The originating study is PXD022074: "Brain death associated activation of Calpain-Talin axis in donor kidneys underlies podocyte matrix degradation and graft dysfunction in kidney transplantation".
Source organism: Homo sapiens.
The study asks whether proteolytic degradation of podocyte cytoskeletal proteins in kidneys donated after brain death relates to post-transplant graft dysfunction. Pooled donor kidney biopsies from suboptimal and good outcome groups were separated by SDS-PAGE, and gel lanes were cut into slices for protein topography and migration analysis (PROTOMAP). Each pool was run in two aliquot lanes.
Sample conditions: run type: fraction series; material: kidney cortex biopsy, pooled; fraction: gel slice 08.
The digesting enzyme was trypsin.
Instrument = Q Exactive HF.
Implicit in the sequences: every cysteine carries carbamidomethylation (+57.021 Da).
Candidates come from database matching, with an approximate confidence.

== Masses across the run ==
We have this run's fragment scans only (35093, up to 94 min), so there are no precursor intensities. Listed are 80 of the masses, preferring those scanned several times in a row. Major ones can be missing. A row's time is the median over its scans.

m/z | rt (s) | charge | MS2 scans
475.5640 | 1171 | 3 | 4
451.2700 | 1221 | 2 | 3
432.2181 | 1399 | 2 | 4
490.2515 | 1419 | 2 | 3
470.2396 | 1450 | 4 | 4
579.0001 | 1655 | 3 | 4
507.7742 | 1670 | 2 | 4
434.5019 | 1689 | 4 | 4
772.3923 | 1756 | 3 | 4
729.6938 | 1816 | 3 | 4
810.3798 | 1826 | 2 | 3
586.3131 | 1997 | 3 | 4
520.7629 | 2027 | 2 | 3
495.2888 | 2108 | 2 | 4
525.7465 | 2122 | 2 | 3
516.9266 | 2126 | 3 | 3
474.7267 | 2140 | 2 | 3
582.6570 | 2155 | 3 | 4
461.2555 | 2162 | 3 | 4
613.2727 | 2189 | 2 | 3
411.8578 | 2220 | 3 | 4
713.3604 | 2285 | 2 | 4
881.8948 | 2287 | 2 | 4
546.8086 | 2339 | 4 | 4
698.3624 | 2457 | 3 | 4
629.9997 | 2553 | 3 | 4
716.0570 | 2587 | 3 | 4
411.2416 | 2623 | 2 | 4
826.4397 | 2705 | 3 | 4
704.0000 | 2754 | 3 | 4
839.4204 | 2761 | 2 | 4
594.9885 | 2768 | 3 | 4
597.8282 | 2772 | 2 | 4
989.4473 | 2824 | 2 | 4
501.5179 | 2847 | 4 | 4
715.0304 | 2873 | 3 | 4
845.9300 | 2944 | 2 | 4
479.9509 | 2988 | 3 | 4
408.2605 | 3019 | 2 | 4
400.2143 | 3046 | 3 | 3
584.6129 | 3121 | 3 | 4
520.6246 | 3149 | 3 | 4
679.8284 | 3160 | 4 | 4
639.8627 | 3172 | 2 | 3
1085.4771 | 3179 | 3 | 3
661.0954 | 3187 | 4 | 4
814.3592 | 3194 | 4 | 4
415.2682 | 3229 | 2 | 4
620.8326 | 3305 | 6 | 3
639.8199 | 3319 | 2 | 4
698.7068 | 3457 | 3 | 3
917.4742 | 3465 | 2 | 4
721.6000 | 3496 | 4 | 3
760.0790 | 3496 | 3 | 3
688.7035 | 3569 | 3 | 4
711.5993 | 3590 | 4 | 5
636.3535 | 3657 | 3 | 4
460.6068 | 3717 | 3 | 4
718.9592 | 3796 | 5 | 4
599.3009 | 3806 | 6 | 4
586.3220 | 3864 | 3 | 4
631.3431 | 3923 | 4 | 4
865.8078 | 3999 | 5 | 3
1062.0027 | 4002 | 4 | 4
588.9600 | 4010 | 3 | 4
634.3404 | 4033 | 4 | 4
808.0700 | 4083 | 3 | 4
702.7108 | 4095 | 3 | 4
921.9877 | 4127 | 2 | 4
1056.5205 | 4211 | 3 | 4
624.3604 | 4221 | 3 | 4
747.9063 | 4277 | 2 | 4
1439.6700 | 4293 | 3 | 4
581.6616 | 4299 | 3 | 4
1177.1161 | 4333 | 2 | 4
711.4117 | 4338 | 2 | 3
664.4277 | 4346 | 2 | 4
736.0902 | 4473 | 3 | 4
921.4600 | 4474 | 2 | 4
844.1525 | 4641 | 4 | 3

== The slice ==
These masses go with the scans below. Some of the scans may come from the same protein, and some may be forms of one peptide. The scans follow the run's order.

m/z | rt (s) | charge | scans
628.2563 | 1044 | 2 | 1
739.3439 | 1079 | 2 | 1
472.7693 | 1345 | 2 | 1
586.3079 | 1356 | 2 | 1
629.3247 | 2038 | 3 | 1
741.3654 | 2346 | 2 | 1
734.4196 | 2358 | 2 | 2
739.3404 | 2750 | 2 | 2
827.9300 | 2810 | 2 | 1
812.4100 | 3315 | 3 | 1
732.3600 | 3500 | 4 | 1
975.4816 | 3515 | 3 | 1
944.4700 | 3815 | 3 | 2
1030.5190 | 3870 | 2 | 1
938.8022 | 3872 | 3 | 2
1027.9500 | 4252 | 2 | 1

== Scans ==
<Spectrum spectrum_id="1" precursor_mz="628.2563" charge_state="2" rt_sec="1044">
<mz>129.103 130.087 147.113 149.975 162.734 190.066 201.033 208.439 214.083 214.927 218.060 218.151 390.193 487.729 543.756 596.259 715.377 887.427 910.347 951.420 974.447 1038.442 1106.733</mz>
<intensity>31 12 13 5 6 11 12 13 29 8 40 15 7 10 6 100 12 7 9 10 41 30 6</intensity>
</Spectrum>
Peaks accounted for:
y1 +K: 147.113
y2 +A: 218.151
y6^2: 390.193
y8 +GD: 951.420
y9 +S: 1038.442
b2 +GC: 218.060
y1-18: 129.103
y1-17: 130.087
y6-64: 715.377
y8-64: 887.427
a2: 190.066
p-64^2: 596.259
Candidate peptides: {"GCSGDEREM(ox)AK": 0.99}
From: Villin-1 (VIL1, P09327)

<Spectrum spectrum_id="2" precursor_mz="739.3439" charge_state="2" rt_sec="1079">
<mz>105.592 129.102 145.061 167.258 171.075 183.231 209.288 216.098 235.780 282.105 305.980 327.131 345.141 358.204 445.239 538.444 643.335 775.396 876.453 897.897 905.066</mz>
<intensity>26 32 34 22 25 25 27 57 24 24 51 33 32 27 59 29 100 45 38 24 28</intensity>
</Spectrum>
Peaks accounted for:
y3 +PNK: 358.204
y4 +S: 445.239
y7 +SKD: 775.396
y8 +T: 876.453
b2 +SG: 145.061
b3 +A: 216.098
b4 +E: 345.141
y1-18: 129.102
b4-18: 327.131
Candidate peptides: {"SGAEEQTSKDSPNK": 0.99}
From: Trans-Golgi network integral membrane protein 2 (TGOLN2, O43493)

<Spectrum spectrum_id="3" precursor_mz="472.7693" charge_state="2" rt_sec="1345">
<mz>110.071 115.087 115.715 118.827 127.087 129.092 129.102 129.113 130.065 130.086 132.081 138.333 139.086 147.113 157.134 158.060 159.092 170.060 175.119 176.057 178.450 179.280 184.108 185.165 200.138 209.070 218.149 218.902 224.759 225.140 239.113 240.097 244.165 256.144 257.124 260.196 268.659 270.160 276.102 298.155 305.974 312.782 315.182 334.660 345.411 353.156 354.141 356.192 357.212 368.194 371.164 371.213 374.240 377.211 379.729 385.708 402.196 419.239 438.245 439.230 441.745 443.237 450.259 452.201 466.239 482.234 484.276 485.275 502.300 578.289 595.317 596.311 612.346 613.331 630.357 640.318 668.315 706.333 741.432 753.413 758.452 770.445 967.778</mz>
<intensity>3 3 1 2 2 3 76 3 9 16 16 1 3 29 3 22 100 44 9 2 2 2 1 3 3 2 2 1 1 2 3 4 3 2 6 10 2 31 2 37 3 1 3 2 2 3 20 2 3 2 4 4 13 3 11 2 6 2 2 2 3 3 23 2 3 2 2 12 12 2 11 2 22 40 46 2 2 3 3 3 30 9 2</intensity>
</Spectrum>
Peaks accounted for:
y1 +K: 147.113
y2 +L: 260.196
y3 +N: 374.240
y4 +Q: 502.300
y5 +Q: 630.357
y6 +K: 758.452
y6^2: 379.729
b2 +WK: 315.182
b3 +Q: 443.237
y1-18: 129.102
y1-17: 130.086
y3-17: 357.212
y4-17: 485.275
y5-17: 613.331
y6-17: 741.432
y6-17^2: 371.213
b2-17: 298.155
b5-17: 668.315
b5-17^2: 334.660
internal-QQ: 257.124
internal-QNL: 356.192
internal-QQN: 371.164
imm W: 159.092
Candidate peptides: {"WKQQNLK": 0.99}
From: Villin-1 (VIL1, P09327)

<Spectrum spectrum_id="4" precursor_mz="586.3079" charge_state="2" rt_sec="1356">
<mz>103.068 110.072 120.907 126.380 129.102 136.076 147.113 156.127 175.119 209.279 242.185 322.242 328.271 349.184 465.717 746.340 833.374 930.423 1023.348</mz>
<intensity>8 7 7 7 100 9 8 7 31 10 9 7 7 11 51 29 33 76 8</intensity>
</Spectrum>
Peaks accounted for:
y1 +R: 175.119
y3 +SS: 349.184
y7: 746.340
y8 +S: 833.374
y9 +P: 930.423
y9^2: 465.717
b2 +KL: 242.185
Candidate peptides: {"KLPSGPQDSSR": 0.99}
From: USP6 N-terminal-like protein (USP6NL, Q92738)

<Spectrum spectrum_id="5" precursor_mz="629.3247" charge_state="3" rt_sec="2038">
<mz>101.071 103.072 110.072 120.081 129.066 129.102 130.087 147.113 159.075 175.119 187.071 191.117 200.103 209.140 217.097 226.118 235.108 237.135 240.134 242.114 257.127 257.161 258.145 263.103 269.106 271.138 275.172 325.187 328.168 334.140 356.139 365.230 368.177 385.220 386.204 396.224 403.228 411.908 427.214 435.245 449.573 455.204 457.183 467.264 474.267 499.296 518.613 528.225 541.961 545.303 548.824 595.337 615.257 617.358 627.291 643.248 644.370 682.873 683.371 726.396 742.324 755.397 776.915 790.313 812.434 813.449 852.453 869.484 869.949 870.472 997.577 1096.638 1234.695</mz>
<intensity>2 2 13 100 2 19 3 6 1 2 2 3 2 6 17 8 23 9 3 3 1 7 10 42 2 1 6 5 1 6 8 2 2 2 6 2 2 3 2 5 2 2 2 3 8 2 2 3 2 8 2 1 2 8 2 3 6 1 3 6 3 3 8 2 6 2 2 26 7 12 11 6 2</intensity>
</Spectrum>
Peaks accounted for:
y1 +K: 147.113
y2 +Q: 275.172
y3 +Q: 403.228
y4 +A: 474.267
y5 +A: 545.303
y6 +V: 644.370
y8 +PQ: 869.484
y8^2: 435.245
y9 +K: 997.577
y9^2: 499.296
y10 +V: 1096.638
y10^2: 548.824
y11^2 +H: 617.358
y12^2 +M: 682.873
y13^2 +S: 726.396
y14^2 +T: 776.915
y15^2 +A: 812.434
y15^3: 541.961
y16^2 +D: 869.949
b2 +FD: 263.103
b3 +A: 334.140
b7: 790.313
y1-18: 129.102
y1-17: 130.087
y2-18: 257.161
y2-17: 258.145
y3-18: 385.220
y3-17: 386.204
y7-17: 755.397
y8-17: 852.453
a2: 235.108
internal-DA-28: 159.075
internal-DA: 187.071
internal-AQ: 200.103
internal-HV-28: 209.140
internal-PQ: 226.118
internal-HV: 237.135
internal-MH: 269.106
internal-AAQ: 271.138
internal-PQV: 325.187
internal-SMH: 356.139
internal-HVK: 365.230
internal-MHV: 368.177
internal-PQVA: 396.224
internal-SMHV: 455.204
internal-TSMH: 457.183
internal-PQVAA: 467.264
imm Q: 101.071
imm H: 110.072
imm F: 120.081
Candidate peptides: {"FDATSMHVKPQVAAQQK": 0.99}
From: Villin-1 (VIL1, P09327)

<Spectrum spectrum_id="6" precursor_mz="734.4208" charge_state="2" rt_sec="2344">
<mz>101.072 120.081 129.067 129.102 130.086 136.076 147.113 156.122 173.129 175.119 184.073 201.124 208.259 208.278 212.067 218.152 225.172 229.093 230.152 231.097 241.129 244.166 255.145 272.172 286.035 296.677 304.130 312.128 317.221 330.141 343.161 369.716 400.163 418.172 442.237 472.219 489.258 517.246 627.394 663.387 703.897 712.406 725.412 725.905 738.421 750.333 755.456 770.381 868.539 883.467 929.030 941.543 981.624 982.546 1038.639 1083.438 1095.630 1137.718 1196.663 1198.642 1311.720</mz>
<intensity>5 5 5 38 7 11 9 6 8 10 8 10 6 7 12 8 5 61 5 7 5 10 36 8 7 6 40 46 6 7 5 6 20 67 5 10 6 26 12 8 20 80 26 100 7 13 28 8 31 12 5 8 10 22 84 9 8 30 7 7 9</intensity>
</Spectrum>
Peaks accounted for:
y1 +R: 175.119
y2 +P: 272.172
y8: 941.543
y10 +QE: 1198.642
y11 +L: 1311.720
b6: 770.381
b7 +L: 883.467
b7^2: 442.237
b9 +VI: 1095.630
b10 +T: 1196.663
y2-17: 255.145
p-18^2: 725.412
p-17^2: 725.905
imm Q: 101.072
Candidate peptides: {"RLQEENLVITPR": 0.98}
From: Villin-1 (VIL1, P09327)
Another precursor seems to contribute: NNTVGLIQLNRPK (2+, m/z 733.93): y1 147.113, b2 229.093, y2 244.166, b3 330.141, y5 627.394, y6 755.456, y7 868.539, y8 981.624, y9 1038.639, y10 1137.718

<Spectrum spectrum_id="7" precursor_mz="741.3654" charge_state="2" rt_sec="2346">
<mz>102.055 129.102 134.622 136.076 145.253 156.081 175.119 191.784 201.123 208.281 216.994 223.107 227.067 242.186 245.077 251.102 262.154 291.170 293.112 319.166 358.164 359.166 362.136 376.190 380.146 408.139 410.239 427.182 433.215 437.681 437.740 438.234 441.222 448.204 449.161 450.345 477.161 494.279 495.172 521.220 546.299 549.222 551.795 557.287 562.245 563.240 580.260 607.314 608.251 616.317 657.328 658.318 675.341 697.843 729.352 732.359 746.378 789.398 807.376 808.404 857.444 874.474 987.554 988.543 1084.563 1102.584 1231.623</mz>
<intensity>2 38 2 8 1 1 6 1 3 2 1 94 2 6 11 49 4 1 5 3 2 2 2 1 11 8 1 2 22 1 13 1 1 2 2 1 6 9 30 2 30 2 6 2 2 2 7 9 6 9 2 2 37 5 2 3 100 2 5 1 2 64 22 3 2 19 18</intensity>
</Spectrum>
Peaks accounted for:
y1 +R: 175.119
y2 +S: 262.154
y3 +N: 376.190
y4 +G: 433.215
y5 +L: 546.299
y6 +E: 675.341
y7 +A: 746.378
y8 +K: 874.474
y8^2: 437.740
y9 +L: 987.554
y9^2: 494.279
y10 +D: 1102.584
y10^2: 551.795
y11 +E: 1231.623
y11^2: 616.317
y12^2 +Y: 697.843
b2 +SY: 251.102
b3 +E: 380.146
b4 +D: 495.172
b5 +L: 608.251
y3-17: 359.166
y6-18: 657.328
y6-17: 658.318
y7-17: 729.352
y8-17: 857.444
y10-18: 1084.563
y11-18^2: 607.314
b3-18: 362.136
b4-18: 477.161
a2: 223.107
a5: 580.260
p-18^2: 732.359
internal-ED-18: 227.067
internal-LK: 242.186
internal-ED: 245.077
internal-YE: 293.112
internal-YED: 408.139
internal-YEDL: 521.220
imm E: 102.055
imm Y: 136.076
Candidate peptides: {"SYEDLKAELGNSR": 0.99}
From: Villin-1 (VIL1, P09327)

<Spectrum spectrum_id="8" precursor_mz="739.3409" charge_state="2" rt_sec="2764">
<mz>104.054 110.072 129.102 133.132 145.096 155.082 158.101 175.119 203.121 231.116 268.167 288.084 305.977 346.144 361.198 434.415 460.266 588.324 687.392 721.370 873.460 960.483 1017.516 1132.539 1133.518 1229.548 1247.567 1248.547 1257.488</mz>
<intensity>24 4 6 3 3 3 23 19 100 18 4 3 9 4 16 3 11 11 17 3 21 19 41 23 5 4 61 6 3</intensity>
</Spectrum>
Peaks accounted for:
y1 +R: 175.119
y2 +W: 361.198
y3 +V: 460.266
y4 +Q: 588.324
y5 +V: 687.392
y7 +GE: 873.460
y8 +S: 960.483
y9 +G: 1017.516
y10 +D: 1132.539
y11 +D: 1247.567
b2 +MV: 231.116
b3 +D: 346.144
y11-18: 1229.548
a2: 203.121
internal-DDG: 288.084
imm M: 104.054
Candidate peptides: {"MVDDGSGEVQVWR": 0.99}
From: Villin-1 (VIL1, P09327)

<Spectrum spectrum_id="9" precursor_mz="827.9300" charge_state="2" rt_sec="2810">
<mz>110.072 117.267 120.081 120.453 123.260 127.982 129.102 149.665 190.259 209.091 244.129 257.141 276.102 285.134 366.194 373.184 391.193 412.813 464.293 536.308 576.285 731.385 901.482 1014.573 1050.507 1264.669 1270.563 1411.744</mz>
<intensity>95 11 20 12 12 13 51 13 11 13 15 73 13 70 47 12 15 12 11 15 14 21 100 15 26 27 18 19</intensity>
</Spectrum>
Peaks accounted for:
y6: 731.385
y8 +GL: 901.482
y9 +I: 1014.573
y11 +SY: 1264.669
y12 +F: 1411.744
b2 +DK: 244.129
b3 +F: 391.193
b3-18: 373.184
imm F: 120.081
Candidate peptides: {"DKFSYIGLSQNNLR": 0.90}
From: Ran-binding protein 9 (RANBP9, Q96S59)

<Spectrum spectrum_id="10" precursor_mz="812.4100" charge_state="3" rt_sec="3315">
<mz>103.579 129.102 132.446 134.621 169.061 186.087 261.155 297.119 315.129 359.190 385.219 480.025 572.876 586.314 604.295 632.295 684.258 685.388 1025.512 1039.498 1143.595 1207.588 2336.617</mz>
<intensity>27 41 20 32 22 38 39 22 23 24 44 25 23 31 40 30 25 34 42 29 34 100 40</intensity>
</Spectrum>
Peaks accounted for:
y3 +GGK: 261.155
y9: 1039.498
y11 +PA: 1207.588
y11^2: 604.295
b3 +TEK: 359.190
b5 +QV: 586.314
b6 +V: 685.388
y1-18: 129.102
y11-64: 1143.595
internal-EGQ-18: 297.119
internal-EGQ: 315.129
Candidate peptides: {"TEKQVVVEGQEPANFWM(ox)ALGGK with an M+1 precursor": 0.90}
From: Villin-1 (VIL1, P09327)

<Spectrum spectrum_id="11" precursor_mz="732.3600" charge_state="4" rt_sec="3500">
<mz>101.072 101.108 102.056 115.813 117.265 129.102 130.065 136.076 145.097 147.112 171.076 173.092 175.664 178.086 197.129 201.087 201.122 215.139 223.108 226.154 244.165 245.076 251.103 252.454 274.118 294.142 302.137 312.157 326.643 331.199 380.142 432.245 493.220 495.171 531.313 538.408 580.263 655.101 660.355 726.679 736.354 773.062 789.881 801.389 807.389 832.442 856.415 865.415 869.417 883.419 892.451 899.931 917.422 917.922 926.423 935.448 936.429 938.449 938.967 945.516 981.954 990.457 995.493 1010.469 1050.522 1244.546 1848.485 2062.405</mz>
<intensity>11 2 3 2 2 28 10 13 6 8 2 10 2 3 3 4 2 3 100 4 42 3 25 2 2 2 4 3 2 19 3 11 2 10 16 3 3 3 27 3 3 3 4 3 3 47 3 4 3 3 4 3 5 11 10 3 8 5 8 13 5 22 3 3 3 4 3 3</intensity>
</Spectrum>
Peaks accounted for:
y1 +K: 147.112
y2 +P: 244.165
y3 +S: 331.199
y4 +T: 432.245
y5 +V: 531.313
y6 +E: 660.355
y8 +TA: 832.442
y9 +I: 945.516
y17^2: 938.449
y21^3: 773.062
b2 +SY: 251.103
b3 +E: 380.142
b4 +D: 495.171
b6 +LK: 736.354
b7 +A: 807.389
b8 +E: 936.429
b14^2: 789.881
b16^2 +WS: 926.423
b17^2 +Q: 990.457
b23^3: 865.415
y1-18: 129.102
y2-18: 226.154
y19-18^2: 1050.522
b16-18^2: 917.422
b16-17^2: 917.922
b17-17^2: 981.954
a2: 223.108
internal-TA-28: 145.097
internal-TA: 173.092
internal-IT-18: 197.129
internal-AE: 201.087
internal-VT: 201.122
internal-IT: 215.139
internal-ED: 245.076
internal-WS: 274.118
internal-TAE: 302.137
imm Q: 101.072
imm K: 101.108
imm E: 102.056
imm Y: 136.076
Candidate peptides: {"SYEDLKAELGNSRDWSQITAEVTSPK with an M+2 precursor": 0.90, "SYEDLKAELGNSRDWSQ(deam)ITAEVTSPK with an M+1 precursor": 0.05}
A deamidated peptide is hard to tell from a heavier isotope of the unmodified one.
From: Villin-1 (VIL1, P09327)

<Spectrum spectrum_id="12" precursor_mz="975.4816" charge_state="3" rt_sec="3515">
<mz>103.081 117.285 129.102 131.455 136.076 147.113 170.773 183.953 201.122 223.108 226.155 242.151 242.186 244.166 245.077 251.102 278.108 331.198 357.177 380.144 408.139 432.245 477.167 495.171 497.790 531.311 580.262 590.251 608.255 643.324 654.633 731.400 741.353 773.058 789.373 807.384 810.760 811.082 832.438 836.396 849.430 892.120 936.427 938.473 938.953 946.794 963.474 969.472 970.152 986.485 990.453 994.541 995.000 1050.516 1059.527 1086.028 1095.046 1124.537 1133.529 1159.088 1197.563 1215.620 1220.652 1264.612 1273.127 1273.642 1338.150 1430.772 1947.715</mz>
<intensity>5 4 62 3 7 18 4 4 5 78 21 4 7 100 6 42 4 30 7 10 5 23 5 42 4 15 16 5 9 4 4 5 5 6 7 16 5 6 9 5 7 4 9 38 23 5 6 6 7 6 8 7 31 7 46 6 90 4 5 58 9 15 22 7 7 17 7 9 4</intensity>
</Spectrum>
Compared with scan 7, the neutral mass is about 1442.71 Da heavier. Recurring here: scan 7's b2, b3, b4 and b5. Moved by the same mass, divided by the ion's charge: that scan's y8^2 to 1159.088 (y21^2 here), y9^2 to 1215.620 (y22^2 here).
Peaks accounted for:
y1 +K: 147.113
y2 +P: 244.166
y3 +S: 331.198
y4 +T: 432.245
y5 +V: 531.311
y7 +AE: 731.400
y8 +T: 832.438
y17^2: 938.473
y18^2 +L: 995.000
y19^2 +E: 1059.527
y20^2 +A: 1095.046
y21^2 +K: 1159.088
y22^2 +L: 1215.620
y24^3 +ED: 892.120
b2 +SY: 251.102
b3 +E: 380.144
b4 +D: 495.171
b5 +L: 608.255
b7 +KA: 807.384
b8 +E: 936.427
b17^2: 990.453
b21^2: 1197.563
y1-18: 129.102
y2-18: 226.155
y6-17: 643.324
y18-17^2: 986.485
y19-18^2: 1050.516
y20-18^2: 1086.028
b4-18: 477.167
b5-18: 590.251
b7-18: 789.373
b20-17^2: 1124.537
a2: 223.108
a5: 580.262
p-18^3: 969.472
internal-VT: 201.122
internal-QI: 242.151
internal-LK: 242.186
internal-ED: 245.077
internal-YED: 408.139
imm Y: 136.076
Candidate peptides: {"SYEDLKAELGNSRDWSQITAEVTSPK": 0.99}
From: Villin-1 (VIL1, P09327)

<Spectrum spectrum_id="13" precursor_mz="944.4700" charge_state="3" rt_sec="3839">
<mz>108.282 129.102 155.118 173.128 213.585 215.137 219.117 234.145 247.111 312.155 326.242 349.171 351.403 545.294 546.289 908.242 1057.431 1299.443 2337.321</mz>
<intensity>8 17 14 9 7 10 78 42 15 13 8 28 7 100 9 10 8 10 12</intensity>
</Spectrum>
Peaks accounted for:
y2 +SK: 234.145
y3 +D: 349.171
y5 +PV: 545.294
b2 +M(ox)V: 247.111
y1-18: 129.102
a2: 219.117
internal-PVD: 312.155
Candidate peptides: {"M(ox)VDDGSGEVQVWRIENLELVPVDSK with an M+1 precursor": 0.50, "M(ox)VDDGSGEVQVWRIEN(deam)LELVPVDSK": 0.05}
A deamidated peptide is hard to tell from a heavier isotope of the unmodified one.
From: Villin-1 (VIL1, P09327), if the peptide is right

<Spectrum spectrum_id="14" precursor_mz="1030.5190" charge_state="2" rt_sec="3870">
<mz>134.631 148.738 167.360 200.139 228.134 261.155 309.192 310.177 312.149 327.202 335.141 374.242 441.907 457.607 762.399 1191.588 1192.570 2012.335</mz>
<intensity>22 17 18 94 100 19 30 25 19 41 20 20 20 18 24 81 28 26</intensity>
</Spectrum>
Peaks accounted for:
y3 +GGK: 261.155
y4 +L: 374.242
y7 +WMA: 762.399
y11: 1191.588
b2 +QV: 228.134
b3 +V: 327.202
b3-18: 309.192
b3-17: 310.177
a2: 200.139
Candidate peptides: {"QVVVEGQEPANFWMALGGK": 0.90}
From: Villin-1 (VIL1, P09327)

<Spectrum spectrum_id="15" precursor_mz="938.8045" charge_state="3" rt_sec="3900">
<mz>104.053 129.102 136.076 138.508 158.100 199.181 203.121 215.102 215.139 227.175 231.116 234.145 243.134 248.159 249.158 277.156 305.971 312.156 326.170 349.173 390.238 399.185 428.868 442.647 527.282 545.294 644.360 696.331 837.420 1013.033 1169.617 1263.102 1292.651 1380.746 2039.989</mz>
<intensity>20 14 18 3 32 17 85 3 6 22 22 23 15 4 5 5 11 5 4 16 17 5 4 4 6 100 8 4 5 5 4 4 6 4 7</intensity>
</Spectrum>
Peaks accounted for:
y2 +SK: 234.145
y3 +D: 349.173
y5 +PV: 545.294
y6 +V: 644.360
y23^2: 1292.651
b2 +MV: 231.116
y1-18: 129.102
y5-18: 527.282
a2: 203.121
internal-VD: 215.102
internal-IE-28: 215.139
internal-IE: 243.134
internal-PVD: 312.156
internal-PVDS: 399.185
imm M: 104.053
Candidate peptides: {"MVDDGSGEVQVWRIENLELVPVDSK": 0.60}
From: Villin-1 (VIL1, P09327), if the peptide is right

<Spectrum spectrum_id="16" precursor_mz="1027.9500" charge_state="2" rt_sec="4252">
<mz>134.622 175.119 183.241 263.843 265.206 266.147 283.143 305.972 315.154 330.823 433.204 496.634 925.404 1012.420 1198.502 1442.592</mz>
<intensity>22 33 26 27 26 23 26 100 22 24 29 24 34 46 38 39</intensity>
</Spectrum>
Peaks accounted for:
y1 +R: 175.119
y3 +EE: 433.204
y7: 925.404
y8 +S: 1012.420
y9 +W: 1198.502
y11 +ED: 1442.592
Candidate peptides: {"LSTFYEDWSFVMDEER with an M+1 precursor": 0.90}
From: Sorting nexin-29 (SNX29, Q8TEQ0)

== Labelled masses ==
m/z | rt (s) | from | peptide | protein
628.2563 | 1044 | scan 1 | GCSGDEREM(ox)AK | VIL1
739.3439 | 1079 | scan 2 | SGAEEQTSKDSPNK | TGOLN2
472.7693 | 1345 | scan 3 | WKQQNLK | VIL1
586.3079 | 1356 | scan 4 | KLPSGPQDSSR | USP6NL
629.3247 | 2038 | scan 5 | FDATSMHVKPQVAAQQK | VIL1
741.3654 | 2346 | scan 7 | SYEDLKAELGNSR | VIL1
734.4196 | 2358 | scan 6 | RLQEENLVITPR | VIL1
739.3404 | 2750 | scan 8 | MVDDGSGEVQVWR | VIL1
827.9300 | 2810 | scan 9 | DKFSYIGLSQNNLR | RANBP9
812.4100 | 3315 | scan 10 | TEKQVVVEGQEPANFWM(ox)ALGGK with an M+1 precursor | VIL1
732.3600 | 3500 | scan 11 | SYEDLKAELGNSRDWSQITAEVTSPK with an M+2 precursor | VIL1
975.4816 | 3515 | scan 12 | SYEDLKAELGNSRDWSQITAEVTSPK | VIL1
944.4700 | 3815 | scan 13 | M(ox)VDDGSGEVQVWRIENLELVPVDSK with an M+1 precursor (uncertain) | VIL1, if the peptide is right
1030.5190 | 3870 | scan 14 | QVVVEGQEPANFWMALGGK | VIL1
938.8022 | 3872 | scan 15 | MVDDGSGEVQVWRIENLELVPVDSK (uncertain) | VIL1, if the peptide is right
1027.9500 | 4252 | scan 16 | LSTFYEDWSFVMDEER with an M+1 precursor | SNX29

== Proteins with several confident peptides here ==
- Scans 1, 3, 5, 6, 7, 8, 10, 11, 12 and 14: 9 peptides of Villin-1 (VIL1, P09327). These scans cover residues 375-404, 561-571, 580-601, 609-620, 724-749 and 815-821 of its 827 residues. Scans 13 and 15 may belong here too.